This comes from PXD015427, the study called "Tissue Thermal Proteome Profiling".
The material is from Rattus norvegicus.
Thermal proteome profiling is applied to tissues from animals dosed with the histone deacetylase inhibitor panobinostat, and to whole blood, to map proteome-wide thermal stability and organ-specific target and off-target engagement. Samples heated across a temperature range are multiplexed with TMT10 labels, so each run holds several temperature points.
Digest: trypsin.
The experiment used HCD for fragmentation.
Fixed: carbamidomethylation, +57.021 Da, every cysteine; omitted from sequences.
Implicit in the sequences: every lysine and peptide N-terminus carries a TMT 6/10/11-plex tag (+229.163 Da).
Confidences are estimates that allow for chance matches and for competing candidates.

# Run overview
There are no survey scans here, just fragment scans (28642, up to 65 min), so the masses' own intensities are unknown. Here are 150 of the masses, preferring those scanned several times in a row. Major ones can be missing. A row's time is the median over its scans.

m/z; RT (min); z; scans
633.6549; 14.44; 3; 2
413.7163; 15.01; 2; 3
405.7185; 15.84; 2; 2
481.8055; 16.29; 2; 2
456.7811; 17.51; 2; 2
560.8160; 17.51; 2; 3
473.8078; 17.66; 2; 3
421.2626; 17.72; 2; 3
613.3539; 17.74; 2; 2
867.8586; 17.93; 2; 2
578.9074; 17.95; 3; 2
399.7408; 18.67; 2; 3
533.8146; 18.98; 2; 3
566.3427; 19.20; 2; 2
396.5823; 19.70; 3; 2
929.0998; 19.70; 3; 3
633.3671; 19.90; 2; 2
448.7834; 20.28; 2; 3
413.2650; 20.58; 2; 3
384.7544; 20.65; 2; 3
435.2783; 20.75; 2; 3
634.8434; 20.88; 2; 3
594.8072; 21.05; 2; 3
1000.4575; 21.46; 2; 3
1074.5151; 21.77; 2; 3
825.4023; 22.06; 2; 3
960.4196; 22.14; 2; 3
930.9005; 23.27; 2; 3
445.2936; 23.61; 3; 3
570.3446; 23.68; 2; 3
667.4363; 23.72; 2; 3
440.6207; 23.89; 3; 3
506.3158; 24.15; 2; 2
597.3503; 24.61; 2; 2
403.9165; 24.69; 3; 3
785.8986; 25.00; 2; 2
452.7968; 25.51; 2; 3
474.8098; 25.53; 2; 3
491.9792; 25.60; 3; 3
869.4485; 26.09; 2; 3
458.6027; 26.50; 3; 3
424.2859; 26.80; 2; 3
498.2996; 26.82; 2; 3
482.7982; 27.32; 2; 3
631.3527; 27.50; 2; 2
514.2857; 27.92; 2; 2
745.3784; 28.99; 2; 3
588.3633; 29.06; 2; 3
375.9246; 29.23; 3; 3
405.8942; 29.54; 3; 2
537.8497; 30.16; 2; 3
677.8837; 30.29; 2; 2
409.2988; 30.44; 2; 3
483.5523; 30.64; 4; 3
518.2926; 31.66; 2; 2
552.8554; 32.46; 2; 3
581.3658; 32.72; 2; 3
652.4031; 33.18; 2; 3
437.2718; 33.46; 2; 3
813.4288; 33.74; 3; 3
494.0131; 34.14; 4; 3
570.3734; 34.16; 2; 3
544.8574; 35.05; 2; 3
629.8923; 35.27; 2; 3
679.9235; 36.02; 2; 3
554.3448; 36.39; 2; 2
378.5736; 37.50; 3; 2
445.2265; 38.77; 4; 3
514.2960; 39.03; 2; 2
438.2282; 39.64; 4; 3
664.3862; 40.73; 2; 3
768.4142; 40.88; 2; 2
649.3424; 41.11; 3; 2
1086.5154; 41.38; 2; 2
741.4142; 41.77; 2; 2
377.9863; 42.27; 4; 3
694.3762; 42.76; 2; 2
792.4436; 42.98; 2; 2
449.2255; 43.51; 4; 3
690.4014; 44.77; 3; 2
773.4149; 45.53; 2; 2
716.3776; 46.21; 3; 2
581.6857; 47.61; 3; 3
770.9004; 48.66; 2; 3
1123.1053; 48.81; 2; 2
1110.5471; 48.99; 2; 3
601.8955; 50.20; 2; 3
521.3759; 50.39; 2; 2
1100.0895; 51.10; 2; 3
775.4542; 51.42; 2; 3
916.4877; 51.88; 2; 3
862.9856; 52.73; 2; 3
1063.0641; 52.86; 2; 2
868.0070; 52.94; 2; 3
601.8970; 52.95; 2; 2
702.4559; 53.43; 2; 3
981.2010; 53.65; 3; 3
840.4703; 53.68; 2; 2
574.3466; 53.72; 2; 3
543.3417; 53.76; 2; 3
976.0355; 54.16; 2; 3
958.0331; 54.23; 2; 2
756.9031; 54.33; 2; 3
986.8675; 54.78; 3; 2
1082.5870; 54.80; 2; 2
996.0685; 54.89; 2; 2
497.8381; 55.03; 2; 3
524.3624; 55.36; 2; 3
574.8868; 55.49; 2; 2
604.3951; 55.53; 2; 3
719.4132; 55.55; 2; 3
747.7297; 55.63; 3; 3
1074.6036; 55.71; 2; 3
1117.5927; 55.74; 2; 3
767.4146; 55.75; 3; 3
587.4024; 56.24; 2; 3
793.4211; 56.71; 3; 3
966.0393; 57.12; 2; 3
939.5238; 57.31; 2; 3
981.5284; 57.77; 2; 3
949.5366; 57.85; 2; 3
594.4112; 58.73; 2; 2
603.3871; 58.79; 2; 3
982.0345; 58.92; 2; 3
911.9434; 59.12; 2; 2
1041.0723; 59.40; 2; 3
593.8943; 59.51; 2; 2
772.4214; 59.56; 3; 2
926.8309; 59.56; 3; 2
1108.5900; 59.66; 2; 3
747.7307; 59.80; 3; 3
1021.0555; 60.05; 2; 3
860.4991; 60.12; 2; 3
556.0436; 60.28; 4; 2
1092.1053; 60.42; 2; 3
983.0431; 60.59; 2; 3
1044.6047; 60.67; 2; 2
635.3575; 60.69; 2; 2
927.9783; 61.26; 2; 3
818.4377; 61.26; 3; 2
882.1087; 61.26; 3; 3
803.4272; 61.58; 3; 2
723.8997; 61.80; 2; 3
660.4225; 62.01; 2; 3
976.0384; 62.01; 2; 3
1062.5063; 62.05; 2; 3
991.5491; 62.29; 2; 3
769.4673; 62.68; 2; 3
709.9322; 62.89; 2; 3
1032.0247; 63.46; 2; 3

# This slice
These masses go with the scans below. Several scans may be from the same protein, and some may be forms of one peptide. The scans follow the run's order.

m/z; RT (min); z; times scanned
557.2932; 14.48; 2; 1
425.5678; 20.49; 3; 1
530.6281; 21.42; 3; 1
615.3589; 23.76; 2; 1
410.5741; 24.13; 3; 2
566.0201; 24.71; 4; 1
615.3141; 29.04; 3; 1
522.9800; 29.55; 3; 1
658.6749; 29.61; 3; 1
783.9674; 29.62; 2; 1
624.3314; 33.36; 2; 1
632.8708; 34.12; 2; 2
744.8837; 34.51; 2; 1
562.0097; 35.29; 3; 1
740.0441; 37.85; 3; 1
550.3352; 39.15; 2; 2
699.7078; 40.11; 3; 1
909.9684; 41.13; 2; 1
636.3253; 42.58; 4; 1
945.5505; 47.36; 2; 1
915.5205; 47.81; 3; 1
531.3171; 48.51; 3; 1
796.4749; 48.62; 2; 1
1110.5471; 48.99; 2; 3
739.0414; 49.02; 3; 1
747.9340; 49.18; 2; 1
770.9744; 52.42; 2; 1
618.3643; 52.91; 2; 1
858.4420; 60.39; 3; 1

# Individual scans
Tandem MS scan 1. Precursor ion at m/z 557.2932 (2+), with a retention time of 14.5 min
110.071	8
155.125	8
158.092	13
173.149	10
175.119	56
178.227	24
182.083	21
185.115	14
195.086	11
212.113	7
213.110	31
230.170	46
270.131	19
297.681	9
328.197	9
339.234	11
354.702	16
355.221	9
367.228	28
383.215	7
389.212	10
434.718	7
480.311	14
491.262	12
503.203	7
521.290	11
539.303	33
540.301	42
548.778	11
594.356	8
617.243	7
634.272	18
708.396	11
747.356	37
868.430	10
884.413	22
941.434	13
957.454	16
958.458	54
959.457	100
Labelled peaks:
175.119 y1
634.272 y5
747.356 y6
367.228 b1
480.311 b2
594.356 b3
708.396 b4
354.702 b4++
868.430 b5
434.718 b5++
158.092 y1-NH3
503.203 y4-NH3
617.243 y5-NH3
339.234 a1
548.778 parent-NH3++
110.071 H immonium
230.170 intact tag
ID: HINNCAR
ID confidence: confident
From: Protein IMPACT (Impact, Q5GFD9)

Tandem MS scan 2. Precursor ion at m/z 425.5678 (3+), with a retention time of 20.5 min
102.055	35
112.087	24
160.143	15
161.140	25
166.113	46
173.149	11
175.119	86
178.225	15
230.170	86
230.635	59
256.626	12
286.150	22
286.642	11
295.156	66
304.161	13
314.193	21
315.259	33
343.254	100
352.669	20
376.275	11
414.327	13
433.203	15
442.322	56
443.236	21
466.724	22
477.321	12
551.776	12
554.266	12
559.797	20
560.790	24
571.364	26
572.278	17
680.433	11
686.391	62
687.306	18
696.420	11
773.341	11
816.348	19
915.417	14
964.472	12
Labelled peaks:
175.119 y1
166.113 y2++
230.635 y3++
295.156 y4++
352.669 y5++
466.724 y7++
343.254 b1
442.322 b2
571.364 b3
686.391 b4
314.193 y2-NH3
443.236 y3-NH3
572.278 y4-NH3
286.150 y4-H2O++
286.642 y4-NH3++
687.306 y5-NH3
816.348 y6-NH3
915.417 y7-NH3
315.259 a1
414.327 a2
102.055 E immonium
112.087 R-NH3 immonium
230.170 intact tag
ID: LVEDEERR
ID confidence: confident
From: Cytoplasmic dynein 1 heavy chain 1 (Dync1h1, P38650)

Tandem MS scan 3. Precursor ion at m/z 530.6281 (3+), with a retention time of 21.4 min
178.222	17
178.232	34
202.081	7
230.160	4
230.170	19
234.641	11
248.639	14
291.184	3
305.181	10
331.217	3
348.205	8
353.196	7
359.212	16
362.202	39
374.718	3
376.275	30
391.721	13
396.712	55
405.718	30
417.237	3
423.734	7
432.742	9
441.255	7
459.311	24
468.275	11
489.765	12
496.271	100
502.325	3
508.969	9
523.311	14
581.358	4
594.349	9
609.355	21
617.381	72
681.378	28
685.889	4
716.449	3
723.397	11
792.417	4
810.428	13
Labelled peaks:
376.275 y1
523.311 y2
594.349 y3
681.378 y4
359.212 b1
496.271 b2
248.639 b2++
609.355 b3
305.181 b3++
723.397 b4
362.202 b4++
810.428 b5
405.718 b5++
459.311 y2-CH4SO
617.381 y4-CH4SO
716.449 y5-CH4SO
353.196 b4-H2O++
792.417 b5-H2O
396.712 b5-H2O++
489.765 b7-H2O++
331.217 a1
468.275 a2
581.358 a3
202.081 internal NS
230.170 intact tag
ID: EHINSVSAM[+15.9949]K
ID confidence: confident
From: Cytoplasmic dynein 1 heavy chain 1 (Dync1h1, P38650)

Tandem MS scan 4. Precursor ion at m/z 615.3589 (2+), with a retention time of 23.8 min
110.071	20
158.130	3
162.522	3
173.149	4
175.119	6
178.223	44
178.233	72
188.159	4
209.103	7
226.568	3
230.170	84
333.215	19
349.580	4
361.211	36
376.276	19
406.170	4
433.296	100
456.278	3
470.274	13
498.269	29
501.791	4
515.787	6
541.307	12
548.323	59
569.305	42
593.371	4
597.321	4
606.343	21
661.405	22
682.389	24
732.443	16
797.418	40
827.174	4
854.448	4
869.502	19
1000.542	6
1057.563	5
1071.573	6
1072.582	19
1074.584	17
Labelled peaks:
376.276 y1
661.405 y4
732.443 y5
869.502 y6
361.211 b1
498.269 b2
569.305 b3
333.215 a1
470.274 a2
541.307 a3
110.071 H immonium
230.170 intact tag
ID: MHAEGVK
ID confidence: probable
Alternative assignments: MHAEVGK (unlikely)
The peaks leave doubt about the order of one residue pair.
From: Transmembrane serine protease 9 like 1 (Tmprss9l1, A0A8I6A226)

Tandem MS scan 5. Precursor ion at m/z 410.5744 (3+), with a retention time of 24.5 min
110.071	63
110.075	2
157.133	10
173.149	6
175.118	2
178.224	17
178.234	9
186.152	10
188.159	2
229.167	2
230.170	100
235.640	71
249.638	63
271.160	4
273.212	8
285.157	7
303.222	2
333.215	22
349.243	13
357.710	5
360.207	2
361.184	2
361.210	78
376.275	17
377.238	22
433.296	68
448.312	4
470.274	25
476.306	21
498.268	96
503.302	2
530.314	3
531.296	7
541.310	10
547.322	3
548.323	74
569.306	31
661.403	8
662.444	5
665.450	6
The same neutral mass as scan 4, at another charge. The peaks in common include scan 4's b1, b2, b3, y1 and y4.
Labelled peaks:
376.275 y1
661.403 y4
361.210 b1
498.268 b2
249.638 b2++
569.306 b3
285.157 b3++
333.215 a1
470.274 a2
541.310 a3
110.071 H immonium
230.170 intact tag
ID: MHAEGVK
ID confidence: likely
From: Transmembrane serine protease 9 like 1 (Tmprss9l1, A0A8I6A226), if the peptide is right

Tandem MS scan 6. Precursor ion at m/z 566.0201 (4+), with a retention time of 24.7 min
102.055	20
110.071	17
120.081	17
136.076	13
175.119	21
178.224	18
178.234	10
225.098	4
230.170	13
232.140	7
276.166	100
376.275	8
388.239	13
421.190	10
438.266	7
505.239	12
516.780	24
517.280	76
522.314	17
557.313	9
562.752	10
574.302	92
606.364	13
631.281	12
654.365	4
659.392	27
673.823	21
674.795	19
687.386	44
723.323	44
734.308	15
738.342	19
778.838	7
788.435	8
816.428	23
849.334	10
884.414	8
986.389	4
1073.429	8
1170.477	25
Labelled peaks:
175.119 y1
276.166 y2
505.239 y8++
562.752 y9++
631.281 y10++
421.190 y10+++
674.795 y11++
723.323 y12++
388.239 b2
517.280 b3
574.302 b4
687.386 b5
816.428 b6
778.838 y13-H2O++
659.392 a5
788.435 a6
225.098 internal SH
102.055 E immonium
110.071 H immonium
120.081 F immonium
230.170 intact tag
ID: SAEGLEPSHDFGREEDTR
ID confidence: confident
From: Multimerin 2 (Mmrn2, A0A8I6GHU7)

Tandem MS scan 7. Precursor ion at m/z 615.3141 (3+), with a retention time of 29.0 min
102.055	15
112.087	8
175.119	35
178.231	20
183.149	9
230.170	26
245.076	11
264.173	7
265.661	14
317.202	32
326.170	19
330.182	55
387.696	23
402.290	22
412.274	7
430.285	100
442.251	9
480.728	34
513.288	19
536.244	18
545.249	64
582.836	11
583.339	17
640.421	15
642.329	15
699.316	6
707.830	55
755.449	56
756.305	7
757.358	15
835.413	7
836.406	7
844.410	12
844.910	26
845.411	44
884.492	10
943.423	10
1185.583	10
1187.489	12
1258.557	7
Labelled peaks:
175.119 y1
265.661 y4++
330.182 y5++
387.696 y6++
480.728 y8++
545.249 y9++
707.830 y12++
317.202 b1
430.285 b2
640.421 b4
755.449 b5
884.492 b6
1185.583 b9
835.413 b13++
442.251 y3-NH3
513.288 y4-NH3
642.329 y5-NH3
757.358 y6-NH3
943.423 y8-NH3
536.244 y9-H2O++
1187.489 y10-NH3
699.316 y12-NH3++
412.274 b2-H2O
402.290 a2
245.076 internal DE
326.170 internal PLD
102.055 E immonium
112.087 R-NH3 immonium
230.170 intact tag
ID: SIPLDEGEDEAQRR
ID confidence: confident
From: a variant or close relative of Cytoplasmic dynein 1 heavy chain 1 (Dync1h1, P38650)

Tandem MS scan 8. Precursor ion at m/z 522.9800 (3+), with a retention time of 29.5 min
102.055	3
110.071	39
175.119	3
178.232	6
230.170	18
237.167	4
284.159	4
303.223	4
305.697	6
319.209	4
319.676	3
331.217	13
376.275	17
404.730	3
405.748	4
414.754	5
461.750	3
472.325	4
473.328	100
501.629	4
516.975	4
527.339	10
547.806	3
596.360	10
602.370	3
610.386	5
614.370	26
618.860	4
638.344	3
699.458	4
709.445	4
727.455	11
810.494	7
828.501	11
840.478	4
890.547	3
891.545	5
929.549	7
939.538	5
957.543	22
Labelled peaks:
376.275 y1
473.328 y2
237.167 y2++
610.386 y3
305.697 y3++
840.478 y5
618.860 y9++
331.217 b1
527.339 b3
614.370 b4
727.455 b5
828.501 b6
957.543 b7
547.806 b8++
596.360 b4-H2O
709.445 b5-H2O
810.494 b6-H2O
939.538 b7-H2O
303.223 a1
699.458 a5
929.549 a7
516.975 parent-H2O+++
284.159 internal PVS
102.055 E immonium
110.071 H immonium
230.170 intact tag
ID: TPVSITEHPK
ID confidence: confident
From: Cytoplasmic dynein 1 heavy chain 1 (Dync1h1, P38650)

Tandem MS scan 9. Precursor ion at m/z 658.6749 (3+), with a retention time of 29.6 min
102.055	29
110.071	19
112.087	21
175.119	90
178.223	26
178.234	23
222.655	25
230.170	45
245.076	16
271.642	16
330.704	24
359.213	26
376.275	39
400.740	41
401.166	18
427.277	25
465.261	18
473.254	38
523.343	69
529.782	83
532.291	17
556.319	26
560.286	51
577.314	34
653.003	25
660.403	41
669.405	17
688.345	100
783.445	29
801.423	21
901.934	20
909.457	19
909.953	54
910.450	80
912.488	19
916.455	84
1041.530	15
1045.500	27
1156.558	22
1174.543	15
Labelled peaks:
175.119 y1
222.655 y3++
400.740 y6++
465.261 y7++
529.782 y8++
359.213 b1
473.254 b2
560.286 b3
688.345 b4
801.423 b5
916.455 b6
1045.500 b7
1174.543 b8
427.277 y3-NH3
556.319 y4-NH3
669.405 y5-NH3
783.445 y6-NH3
912.488 y7-NH3
1041.530 y8-NH3
1156.558 y9-NH3
532.291 a3
653.003 parent-NH3+++
245.076 internal DE
102.055 E immonium
112.087 R-NH3 immonium
230.170 intact tag
ID: ENSQLDEENLELRR
ID confidence: confident
From: Coiled coil domain containing 88A (Ccdc88a, A0ABK0LW68)

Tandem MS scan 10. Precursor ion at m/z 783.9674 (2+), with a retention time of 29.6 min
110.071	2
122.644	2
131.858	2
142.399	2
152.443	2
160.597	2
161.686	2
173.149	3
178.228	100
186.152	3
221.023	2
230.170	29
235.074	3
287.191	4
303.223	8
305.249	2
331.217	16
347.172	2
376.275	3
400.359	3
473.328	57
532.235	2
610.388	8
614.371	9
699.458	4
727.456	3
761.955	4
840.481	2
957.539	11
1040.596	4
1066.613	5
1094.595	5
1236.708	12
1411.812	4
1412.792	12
The same neutral mass as scan 8, in a different charge state and at about the same time. Shared peaks include that scan's b1, b4, b5, b7, y1, y2, y3 and y5.
Labelled peaks:
376.275 y1
473.328 y2
610.388 y3
840.481 y5
1040.596 y7
1236.708 y9
331.217 b1
614.371 b4
727.456 b5
957.539 b7
1094.595 b8
303.223 a1
699.458 a5
1066.613 a8
110.071 H immonium
230.170 intact tag
ID: TPVSITEHPK
ID confidence: confident
From: Cytoplasmic dynein 1 heavy chain 1 (Dync1h1, P38650)

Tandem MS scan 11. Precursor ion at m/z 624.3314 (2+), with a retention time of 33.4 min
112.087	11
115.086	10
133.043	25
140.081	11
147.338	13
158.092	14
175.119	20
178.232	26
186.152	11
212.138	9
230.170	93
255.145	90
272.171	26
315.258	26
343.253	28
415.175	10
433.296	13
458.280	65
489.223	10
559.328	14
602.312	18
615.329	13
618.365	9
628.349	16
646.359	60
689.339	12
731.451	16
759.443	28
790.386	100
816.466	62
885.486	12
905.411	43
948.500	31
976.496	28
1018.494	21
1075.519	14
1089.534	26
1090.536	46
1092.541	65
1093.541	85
Labelled peaks:
175.119 y1
272.171 y2
489.223 y4
602.312 y5
689.339 y6
790.386 y7
905.411 y8
343.253 b1
458.280 b2
559.328 b3
646.359 b4
759.443 b5
816.466 b6
976.496 b7
158.092 y1-NH3
255.145 y2-NH3
415.175 y3-NH3
628.349 b4-H2O
315.258 a1
618.365 a4
731.451 a5
948.500 a7
615.329 parent-H2O++
112.087 R-NH3 immonium
133.043 C(cam) immonium
230.170 intact tag
ID: LDTSLGCPR
ID confidence: confident
From: Methionine-R-sulfoxide reductase B2, mitochondrial (Msrb2, Q4FZX5)

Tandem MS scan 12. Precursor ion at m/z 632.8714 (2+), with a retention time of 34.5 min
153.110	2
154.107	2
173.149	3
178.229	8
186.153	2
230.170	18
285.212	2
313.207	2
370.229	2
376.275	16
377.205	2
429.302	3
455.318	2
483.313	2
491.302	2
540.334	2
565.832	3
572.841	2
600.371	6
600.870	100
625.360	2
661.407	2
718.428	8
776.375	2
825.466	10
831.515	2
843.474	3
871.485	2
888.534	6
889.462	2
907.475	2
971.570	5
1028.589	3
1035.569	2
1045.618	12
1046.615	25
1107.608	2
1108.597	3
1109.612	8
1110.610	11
Labelled peaks:
376.275 y1
491.302 y2
661.407 y4
718.428 y5
831.515 y6
888.534 y7
377.205 b1
889.462 b7
370.229 b2-CH4SO
483.313 b3-CH4SO
540.334 b4-CH4SO
825.466 b7-CH4SO
600.870 parent-CH4SO++
230.170 intact tag
ID: M[+15.9949]GIGGLDK
ID confidence: probable
From: Vesicle-fusing ATPase (Nsf, Q9QUL6)

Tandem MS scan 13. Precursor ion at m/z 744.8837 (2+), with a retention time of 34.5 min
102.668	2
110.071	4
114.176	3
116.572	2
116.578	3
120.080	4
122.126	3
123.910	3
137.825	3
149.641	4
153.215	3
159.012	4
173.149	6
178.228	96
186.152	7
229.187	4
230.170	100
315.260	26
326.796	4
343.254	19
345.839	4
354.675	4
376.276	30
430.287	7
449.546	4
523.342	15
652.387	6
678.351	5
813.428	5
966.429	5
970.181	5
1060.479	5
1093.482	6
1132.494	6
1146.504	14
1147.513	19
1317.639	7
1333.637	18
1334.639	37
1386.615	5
Labelled peaks:
376.276 y1
523.342 y2
652.387 y3
1146.504 y7
343.254 b1
430.287 b2
966.429 b6
315.260 a1
120.080 F immonium
230.170 intact tag
1147.513 y7 iso1
ID: ISSCCEFK
ID confidence: confident
From: Glutamate-rich 3 (Erich3, A0A8I6G9B4)

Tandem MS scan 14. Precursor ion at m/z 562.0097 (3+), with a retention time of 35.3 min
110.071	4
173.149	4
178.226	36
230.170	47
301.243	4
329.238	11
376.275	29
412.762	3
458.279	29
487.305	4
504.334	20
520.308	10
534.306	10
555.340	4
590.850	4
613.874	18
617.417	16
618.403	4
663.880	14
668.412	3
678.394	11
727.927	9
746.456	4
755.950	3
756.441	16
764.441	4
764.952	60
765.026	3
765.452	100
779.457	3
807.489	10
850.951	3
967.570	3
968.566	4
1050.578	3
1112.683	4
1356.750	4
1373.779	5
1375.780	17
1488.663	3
Labelled peaks:
376.275 y1
504.334 y2
617.417 y3
746.456 y4
613.874 y8++
678.394 y9++
329.238 b1
458.279 b2
555.340 b3
668.412 b4
412.762 b5++
534.306 b7++
590.850 b8++
487.305 y2-NH3
807.489 b5-NH3
1050.578 b7-NH3
301.243 a1
230.170 intact tag
ID: VEPLRNELQK
ID confidence: confident
From: Cytoplasmic dynein 1 heavy chain 1 (Dync1h1, P38650)

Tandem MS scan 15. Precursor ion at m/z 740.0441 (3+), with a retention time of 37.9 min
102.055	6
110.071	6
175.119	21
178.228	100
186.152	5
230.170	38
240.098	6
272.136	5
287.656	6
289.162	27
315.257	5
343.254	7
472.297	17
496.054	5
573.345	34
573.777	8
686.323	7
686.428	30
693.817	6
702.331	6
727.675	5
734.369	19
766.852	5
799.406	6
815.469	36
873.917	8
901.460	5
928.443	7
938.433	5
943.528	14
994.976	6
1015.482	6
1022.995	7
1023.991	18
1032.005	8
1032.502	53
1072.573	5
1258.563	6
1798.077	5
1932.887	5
Labelled peaks:
175.119 y1
289.162 y2
287.656 y4++
1032.502 y8
573.777 y9++
702.331 y11++
766.852 y12++
873.917 y14++
938.433 y15++
343.254 b1
472.297 b2
573.345 b3
686.428 b4
815.469 b5
943.528 b6
1072.573 b7
272.136 y2-NH3
686.323 y5-NH3
799.406 y6-NH3
928.443 y7-NH3
1015.482 y8-NH3
1258.563 y10-NH3
693.817 y11-NH3++
315.257 a1
734.369 parent-NH3+++
102.055 E immonium
230.170 intact tag
ID: LETLEQENSELERENR
ID confidence: confident
From: Coiled coil domain containing 88A (Ccdc88a, A0ABK0LW68)

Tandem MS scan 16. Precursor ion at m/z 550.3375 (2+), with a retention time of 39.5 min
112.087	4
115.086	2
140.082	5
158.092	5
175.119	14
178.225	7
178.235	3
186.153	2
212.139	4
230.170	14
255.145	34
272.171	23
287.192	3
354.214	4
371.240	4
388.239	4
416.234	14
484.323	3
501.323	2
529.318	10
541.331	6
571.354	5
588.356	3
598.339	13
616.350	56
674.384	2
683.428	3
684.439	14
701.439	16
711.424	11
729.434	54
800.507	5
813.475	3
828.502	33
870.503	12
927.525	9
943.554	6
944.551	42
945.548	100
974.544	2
Labelled peaks:
175.119 y1
272.171 y2
371.240 y3
484.323 y4
571.354 y5
684.439 y6
813.475 y7
287.192 b1
416.234 b2
529.318 b3
616.350 b4
729.434 b5
828.502 b6
158.092 y1-NH3
255.145 y2-NH3
354.214 y3-NH3
598.339 b4-H2O
711.424 b5-H2O
388.239 a2
501.323 a3
588.356 a4
701.439 a5
800.507 a6
541.331 parent-H2O++
112.087 R-NH3 immonium
230.170 intact tag
ID: GELSIVPR
ID confidence: confident
From: Lysine--tRNA ligase (Kars1, Q5XIM7)

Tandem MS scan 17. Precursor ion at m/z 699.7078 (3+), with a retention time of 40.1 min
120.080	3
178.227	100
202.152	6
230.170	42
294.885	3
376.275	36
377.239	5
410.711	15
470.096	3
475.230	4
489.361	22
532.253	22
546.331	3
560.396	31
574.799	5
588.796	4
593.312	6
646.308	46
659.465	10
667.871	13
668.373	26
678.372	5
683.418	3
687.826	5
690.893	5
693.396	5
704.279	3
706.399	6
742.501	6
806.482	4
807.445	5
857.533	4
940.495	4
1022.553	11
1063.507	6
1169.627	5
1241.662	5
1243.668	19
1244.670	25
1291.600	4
Labelled peaks:
376.275 y1
489.361 y2
560.396 y3
659.465 y4
410.711 b4++
475.230 b5++
1063.507 b6
532.253 b6++
588.796 b7++
1291.600 b8
646.308 b8++
742.501 y5-CH4SO
857.533 y6-CH4SO
678.372 parent-CH4SO+++
230.170 intact tag
ID: RW[+31.9898]TDENIDM[+15.9949]VALK
ID confidence: probable
From: Cytoplasmic dynein 1 heavy chain 1 (Dync1h1, P38650)

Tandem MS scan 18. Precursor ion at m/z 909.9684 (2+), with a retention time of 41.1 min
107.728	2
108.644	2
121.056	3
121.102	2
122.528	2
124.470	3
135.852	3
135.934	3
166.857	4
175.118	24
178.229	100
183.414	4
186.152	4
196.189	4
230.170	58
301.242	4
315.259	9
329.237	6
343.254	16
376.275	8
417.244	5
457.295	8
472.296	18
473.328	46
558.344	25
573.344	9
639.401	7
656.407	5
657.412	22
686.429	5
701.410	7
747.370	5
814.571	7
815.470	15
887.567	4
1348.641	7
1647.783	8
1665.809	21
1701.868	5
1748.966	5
Compared with scan 15, the neutral mass is about 399.19 Da lighter. The peaks in common include that scan's b1, b2, b3, b4, b5 and y1.
Labelled peaks:
175.118 y1
417.244 y3
343.254 b1
472.296 b2
573.344 b3
686.429 b4
815.470 b5
315.259 a1
230.170 intact tag
ID: LETLEQENSELER
ID confidence: confident
From: Coiled coil domain containing 88A (Ccdc88a, A0ABK0LW68)

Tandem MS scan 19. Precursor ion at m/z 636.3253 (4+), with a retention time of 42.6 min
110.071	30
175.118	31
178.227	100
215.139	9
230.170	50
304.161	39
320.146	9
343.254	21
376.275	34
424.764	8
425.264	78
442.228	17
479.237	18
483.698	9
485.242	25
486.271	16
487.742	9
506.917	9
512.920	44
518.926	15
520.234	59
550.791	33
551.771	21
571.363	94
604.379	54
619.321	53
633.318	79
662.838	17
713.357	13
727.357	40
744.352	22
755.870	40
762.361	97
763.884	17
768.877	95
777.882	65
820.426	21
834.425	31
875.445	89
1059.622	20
Labelled peaks:
175.118 y1
304.161 y2
520.234 y4
633.318 y5
762.361 y6
875.445 y7
343.254 b1
571.363 b3
486.271 b6++
550.791 b7++
619.321 b8++
662.838 b9++
442.228 b9+++
727.357 b10++
485.242 b10+++
777.882 b11++
518.926 b11+++
834.425 b12++
744.352 y6-H2O
768.877 b11-H2O++
215.139 internal TI
110.071 H immonium
230.170 intact tag
ID: LIDERDEHSETIIELSEER
ID confidence: confident
From: Coiled coil domain containing 88A (Ccdc88a, A0ABK0LW68)

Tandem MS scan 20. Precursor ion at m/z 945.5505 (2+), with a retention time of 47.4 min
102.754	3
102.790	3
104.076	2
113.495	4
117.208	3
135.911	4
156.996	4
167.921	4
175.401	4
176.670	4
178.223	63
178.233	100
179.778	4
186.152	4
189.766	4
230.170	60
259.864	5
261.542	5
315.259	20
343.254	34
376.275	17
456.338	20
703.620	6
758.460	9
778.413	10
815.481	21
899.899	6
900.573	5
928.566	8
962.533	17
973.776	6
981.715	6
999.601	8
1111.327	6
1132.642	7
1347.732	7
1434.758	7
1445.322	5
Labelled peaks:
376.275 y1
778.413 y5
962.533 y7
1132.642 y9
1347.732 y11
1434.758 y12
343.254 b1
456.338 b2
758.460 b5
815.481 b6
928.566 b7
999.601 b8
315.259 a1
900.573 a7
230.170 intact tag
ID: IISSQGIALGSEEK
ID confidence: confident
From: DLG associated protein 5 (Dlgap5, F7F1S0)

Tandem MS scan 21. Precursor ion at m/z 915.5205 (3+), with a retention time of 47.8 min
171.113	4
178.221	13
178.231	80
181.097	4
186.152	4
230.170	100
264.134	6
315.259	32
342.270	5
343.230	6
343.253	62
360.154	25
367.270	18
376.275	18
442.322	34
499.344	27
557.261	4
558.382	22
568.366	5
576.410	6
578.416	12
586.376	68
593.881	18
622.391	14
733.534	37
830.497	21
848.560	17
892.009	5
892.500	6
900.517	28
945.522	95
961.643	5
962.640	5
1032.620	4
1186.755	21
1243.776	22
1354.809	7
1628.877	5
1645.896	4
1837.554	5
Labelled peaks:
376.275 y1
733.534 y2
367.270 y2++
848.560 y3
961.643 y4
1186.755 y6
593.881 y6++
1243.776 y7
622.391 y7++
900.517 y12++
343.253 b1
442.322 b2
499.344 b3
586.376 b4
830.497 b6
945.522 b7
1354.809 y8-NH3
892.009 y12-NH3++
568.366 b4-H2O
315.259 a1
558.382 a4
360.154 internal PFD
230.170 intact tag
962.640 y4 iso1
ID: IVGSPFDPTTEQGPQIDKK
ID confidence: confident
From: Retinal dehydrogenase 2 (Aldh1a2, Q63639)

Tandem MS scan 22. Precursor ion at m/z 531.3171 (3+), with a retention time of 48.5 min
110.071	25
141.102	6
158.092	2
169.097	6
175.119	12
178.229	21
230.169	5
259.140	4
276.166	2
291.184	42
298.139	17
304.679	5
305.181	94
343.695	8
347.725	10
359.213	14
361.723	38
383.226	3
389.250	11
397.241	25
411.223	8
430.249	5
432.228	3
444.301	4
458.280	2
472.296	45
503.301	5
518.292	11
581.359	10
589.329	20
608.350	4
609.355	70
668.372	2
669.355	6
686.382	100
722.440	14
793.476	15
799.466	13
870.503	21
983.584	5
Labelled peaks:
175.119 y1
276.166 y2
389.250 y3
518.292 y4
589.329 y5
686.382 y6
343.695 y6++
799.466 y7
870.503 y8
983.584 y9
359.213 b1
472.296 b2
609.355 b3
305.181 b3++
722.440 b4
361.723 b4++
793.476 b5
397.241 b5++
158.092 y1-NH3
259.140 y2-NH3
668.372 y6-H2O
669.355 y6-NH3
444.301 a2
581.359 a3
141.102 internal PA-CO
169.097 internal PA
298.139 internal PAE
411.223 internal IPAE
110.071 H immonium
230.169 intact tag
ID: ELHLAIPAEITR
ID confidence: confident
From: IZUMO family member 4 (Izumo4, D4ABT2)

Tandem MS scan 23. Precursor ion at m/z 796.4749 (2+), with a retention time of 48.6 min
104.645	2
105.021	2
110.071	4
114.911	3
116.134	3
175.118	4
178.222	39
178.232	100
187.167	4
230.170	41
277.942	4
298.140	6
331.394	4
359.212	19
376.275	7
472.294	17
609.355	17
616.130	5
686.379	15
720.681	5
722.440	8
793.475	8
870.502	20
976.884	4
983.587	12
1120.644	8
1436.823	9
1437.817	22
Same neutral mass as scan 22, at another charge and at about the same time. Shared peaks include that scan's b2, b3, b4, b5, y1, y6, y8 and y9.
Labelled peaks:
175.118 y1
686.379 y6
870.502 y8
983.587 y9
1120.644 y10
359.212 b1
472.294 b2
609.355 b3
722.440 b4
793.475 b5
298.140 internal PAE
110.071 H immonium
230.170 intact tag
ID: ELHLAIPAEITR
ID confidence: confident
From: IZUMO family member 4 (Izumo4, D4ABT2)

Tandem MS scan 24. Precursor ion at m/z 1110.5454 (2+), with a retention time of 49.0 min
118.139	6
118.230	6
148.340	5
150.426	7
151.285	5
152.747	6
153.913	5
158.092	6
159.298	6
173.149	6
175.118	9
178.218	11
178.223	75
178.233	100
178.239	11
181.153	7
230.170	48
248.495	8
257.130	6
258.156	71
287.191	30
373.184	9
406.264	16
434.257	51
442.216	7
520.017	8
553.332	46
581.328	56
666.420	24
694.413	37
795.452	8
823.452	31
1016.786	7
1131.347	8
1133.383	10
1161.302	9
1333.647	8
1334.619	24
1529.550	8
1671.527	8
Labelled peaks:
175.118 y1
287.191 b1
434.257 b2
581.328 b3
694.413 b4
823.452 b5
158.092 y1-NH3
258.156 y2-CH4SO
373.184 y3-CH4SO
406.264 a2
553.332 a3
666.420 a4
795.452 a5
230.170 intact tag
ID: GFFIEPTVFSNVTDDM[+15.9949]R
ID confidence: probable
From: Retinal dehydrogenase 2 (Aldh1a2, Q63639)

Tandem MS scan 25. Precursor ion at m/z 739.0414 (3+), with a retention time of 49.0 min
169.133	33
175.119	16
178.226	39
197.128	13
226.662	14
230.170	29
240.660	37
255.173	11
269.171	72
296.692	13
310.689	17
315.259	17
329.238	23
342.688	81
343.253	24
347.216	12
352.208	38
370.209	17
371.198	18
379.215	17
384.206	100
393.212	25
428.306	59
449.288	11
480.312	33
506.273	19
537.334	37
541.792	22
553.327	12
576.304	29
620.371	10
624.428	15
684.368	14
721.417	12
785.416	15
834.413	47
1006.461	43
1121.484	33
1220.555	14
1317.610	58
Labelled peaks:
175.119 y1
834.413 y6
1006.461 y8
1121.484 y9
1220.555 y10
1317.610 y11
343.253 b1
480.312 b2
240.660 b2++
537.334 b3
269.171 b3++
684.368 b4
342.688 b4++
785.416 b5
393.212 b5++
506.273 y4-H2O
620.371 b4-CH4SO
721.417 b5-CH4SO
384.206 b5-H2O++
315.259 a1
169.133 internal PV-CO
197.128 internal PV
230.170 intact tag
ID: IHGM[+15.9949]TIPVDGDYFTFTR
ID confidence: confident
From: Retinal dehydrogenase 2 (Aldh1a2, Q63639)

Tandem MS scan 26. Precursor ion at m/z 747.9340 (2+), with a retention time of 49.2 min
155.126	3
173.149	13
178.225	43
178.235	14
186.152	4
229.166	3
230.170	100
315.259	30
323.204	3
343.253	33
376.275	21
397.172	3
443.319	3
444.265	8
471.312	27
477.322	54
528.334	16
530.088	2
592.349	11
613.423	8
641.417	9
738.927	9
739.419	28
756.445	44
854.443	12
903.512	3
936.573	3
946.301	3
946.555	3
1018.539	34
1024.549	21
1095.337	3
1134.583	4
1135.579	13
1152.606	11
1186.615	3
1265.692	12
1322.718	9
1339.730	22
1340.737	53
Labelled peaks:
376.275 y1
477.322 y2
592.349 y3
739.419 y4
854.443 y5
1024.549 y7
1152.606 y8
343.253 b1
471.312 b2
528.334 b3
641.417 b4
756.445 b5
903.512 b6
1018.539 b7
1135.579 y8-NH3
315.259 a1
443.319 a2
613.423 a4
738.927 parent-H2O++
230.170 intact tag
ID: IQGLDFDTK
ID confidence: confident
From: Coiled coil domain containing 88A (Ccdc88a, A0ABK0LW68)

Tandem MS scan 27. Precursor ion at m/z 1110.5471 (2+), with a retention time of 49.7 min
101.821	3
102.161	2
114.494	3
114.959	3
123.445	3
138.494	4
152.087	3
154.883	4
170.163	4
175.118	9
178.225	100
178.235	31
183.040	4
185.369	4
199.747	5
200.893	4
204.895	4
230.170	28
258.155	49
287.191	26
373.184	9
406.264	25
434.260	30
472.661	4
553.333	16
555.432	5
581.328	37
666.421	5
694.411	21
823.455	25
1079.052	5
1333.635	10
The same precursor as scan 24. Recurring here: that scan's b1, b2, b3, b4, b5 and y1.
Labelled peaks:
175.118 y1
287.191 b1
434.260 b2
581.328 b3
694.411 b4
823.455 b5
258.155 y2-CH4SO
373.184 y3-CH4SO
1333.635 y12-CH4SO
406.264 a2
553.333 a3
666.421 a4
230.170 intact tag
ID: GFFIEPTVFSNVTDDM[+15.9949]R
ID confidence: probable
From: Retinal dehydrogenase 2 (Aldh1a2, Q63639)

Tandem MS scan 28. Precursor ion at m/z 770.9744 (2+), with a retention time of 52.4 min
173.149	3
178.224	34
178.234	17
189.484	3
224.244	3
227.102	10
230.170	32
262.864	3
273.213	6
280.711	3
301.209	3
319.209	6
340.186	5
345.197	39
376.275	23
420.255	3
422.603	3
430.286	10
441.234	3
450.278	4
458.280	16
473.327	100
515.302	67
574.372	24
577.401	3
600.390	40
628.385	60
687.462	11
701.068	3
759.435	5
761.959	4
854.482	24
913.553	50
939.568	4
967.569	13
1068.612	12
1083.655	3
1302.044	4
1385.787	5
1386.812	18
Labelled peaks:
376.275 y1
473.327 y2
574.372 y3
687.462 y4
913.553 y6
1083.655 y8
345.197 b1
458.280 b2
515.302 b3
628.385 b4
854.482 b6
967.569 b7
1068.612 b8
430.286 a2
600.390 a4
939.568 a7
761.959 parent-H2O++
227.102 internal PE
340.186 internal LPE
441.234 internal PEIT
230.170 intact tag
ID: DIGLPEITPK
ID confidence: confident
From: Nuclear receptor coactivator 2 (Ncoa2, Q9WUI9)

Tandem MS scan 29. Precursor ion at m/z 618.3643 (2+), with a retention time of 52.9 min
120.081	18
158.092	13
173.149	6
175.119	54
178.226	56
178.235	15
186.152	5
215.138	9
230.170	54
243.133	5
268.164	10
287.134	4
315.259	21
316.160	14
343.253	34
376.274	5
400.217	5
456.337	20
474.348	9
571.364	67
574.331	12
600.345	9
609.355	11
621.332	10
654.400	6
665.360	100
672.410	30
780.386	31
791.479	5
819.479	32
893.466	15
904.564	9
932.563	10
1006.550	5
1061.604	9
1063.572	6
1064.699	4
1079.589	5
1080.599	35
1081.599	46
Labelled peaks:
175.119 y1
665.360 y5
780.386 y6
893.466 y7
343.253 b1
456.337 b2
571.364 b3
672.410 b4
819.479 b5
932.563 b6
1061.604 b7
158.092 y1-NH3
287.134 y2-NH3
400.217 y3-NH3
654.400 b4-H2O
315.259 a1
791.479 a5
904.564 a6
609.355 parent-H2O++
215.138 internal LE-CO
243.133 internal LE
120.081 F immonium
230.170 intact tag
ID: LLN[+0.9840]TFLER
ID confidence: confident
From: Cytoplasmic dynein 1 heavy chain 1 (Dync1h1, P38650)

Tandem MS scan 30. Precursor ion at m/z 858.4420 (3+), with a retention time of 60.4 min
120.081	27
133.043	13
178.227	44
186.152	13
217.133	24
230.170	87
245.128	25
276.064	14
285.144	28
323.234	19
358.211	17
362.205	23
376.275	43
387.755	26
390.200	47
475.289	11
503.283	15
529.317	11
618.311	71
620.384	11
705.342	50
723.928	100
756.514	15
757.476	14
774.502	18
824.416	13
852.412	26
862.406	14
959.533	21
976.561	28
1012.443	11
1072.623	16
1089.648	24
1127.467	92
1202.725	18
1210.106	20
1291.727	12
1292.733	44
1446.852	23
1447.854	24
Labelled peaks:
376.275 y1
323.234 y3++
774.502 y4
387.755 y4++
976.561 y6
1089.648 y7
1202.725 y8
1446.852 y10
723.928 y10++
390.200 b1
503.283 b2
618.311 b3
705.342 b4
852.412 b5
1012.443 b6
1127.467 b7
757.476 y4-NH3
959.533 y6-NH3
1072.623 y7-NH3
362.205 a1
475.289 a2
824.416 a5
217.133 internal PF-CO
245.128 internal PF
276.064 internal CD
358.211 internal PFL
120.081 F immonium
133.043 C(cam) immonium
230.170 intact tag
1447.854 y10 iso1
ID: CLDSFCDPFLISDELRK
ID confidence: confident
From: Cilia- and flagella-associated protein 300 (Cfap300, Q68FQ4)

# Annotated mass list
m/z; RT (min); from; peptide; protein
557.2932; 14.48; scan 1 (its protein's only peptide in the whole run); HINNCAR; Impact (rests on one peptide)
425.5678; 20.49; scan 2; LVEDEERR; Dync1h1
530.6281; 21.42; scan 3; EHINSVSAM[+15.9949]K; Dync1h1
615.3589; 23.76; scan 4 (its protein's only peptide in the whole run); MHAEGVK; Tmprss9l1 (rests on one peptide)
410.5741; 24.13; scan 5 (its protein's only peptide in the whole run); MHAEGVK (uncertain); Tmprss9l1, if the peptide is right (rests on one peptide)
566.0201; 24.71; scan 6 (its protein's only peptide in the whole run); SAEGLEPSHDFGREEDTR; Mmrn2 (rests on one peptide)
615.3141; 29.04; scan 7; SIPLDEGEDEAQRR; a variant or close relative of Dync1h1
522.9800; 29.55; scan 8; TPVSITEHPK; Dync1h1
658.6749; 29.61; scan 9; ENSQLDEENLELRR; Ccdc88a
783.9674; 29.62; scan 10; TPVSITEHPK; Dync1h1
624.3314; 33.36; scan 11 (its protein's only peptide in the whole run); LDTSLGCPR; Msrb2 (rests on one peptide)
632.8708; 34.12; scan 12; M[+15.9949]GIGGLDK; Nsf
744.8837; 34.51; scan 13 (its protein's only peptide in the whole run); ISSCCEFK; Erich3 (rests on one peptide)
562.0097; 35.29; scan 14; VEPLRNELQK; Dync1h1
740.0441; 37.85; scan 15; LETLEQENSELERENR; Ccdc88a
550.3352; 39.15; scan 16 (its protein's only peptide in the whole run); GELSIVPR; Kars1 (rests on one peptide)
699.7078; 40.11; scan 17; RW[+31.9898]TDENIDM[+15.9949]VALK; Dync1h1
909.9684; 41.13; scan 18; LETLEQENSELER; Ccdc88a
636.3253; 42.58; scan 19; LIDERDEHSETIIELSEER; Ccdc88a
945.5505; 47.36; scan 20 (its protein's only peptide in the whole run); IISSQGIALGSEEK; Dlgap5 (rests on one peptide)
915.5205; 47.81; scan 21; IVGSPFDPTTEQGPQIDKK; Aldh1a2
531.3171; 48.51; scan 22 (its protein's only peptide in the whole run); ELHLAIPAEITR; Izumo4 (rests on one peptide)
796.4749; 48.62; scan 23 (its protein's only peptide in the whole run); ELHLAIPAEITR; Izumo4 (rests on one peptide)
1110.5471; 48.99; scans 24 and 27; GFFIEPTVFSNVTDDM[+15.9949]R; Aldh1a2
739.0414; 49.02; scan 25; IHGM[+15.9949]TIPVDGDYFTFTR; Aldh1a2
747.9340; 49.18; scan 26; IQGLDFDTK; Ccdc88a
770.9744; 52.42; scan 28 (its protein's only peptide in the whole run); DIGLPEITPK; Ncoa2 (rests on one peptide)
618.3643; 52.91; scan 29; LLN[+0.9840]TFLER; Dync1h1
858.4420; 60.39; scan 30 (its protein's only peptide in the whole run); CLDSFCDPFLISDELRK; Cfap300 (rests on one peptide)

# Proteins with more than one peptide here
- Scans 2, 3, 7, 8, 10, 14, 17 and 29: 7 peptides of Cytoplasmic dynein 1 heavy chain 1 (Dync1h1, P38650) or of its close relatives.
- Scans 9, 15, 18, 19 and 26: 5 peptides of Coiled coil domain containing 88A (Ccdc88a, A0ABK0LW68). These scans cover residues 145-153, 200-218, 658-673 and 695-708 of its 2016 residues.
- Scans 21, 24, 25 and 27: 3 peptides of Retinal dehydrogenase 2 (Aldh1a2, Q63639). These scans cover residues 157-173, 348-366 and 396-412 of its 518 residues.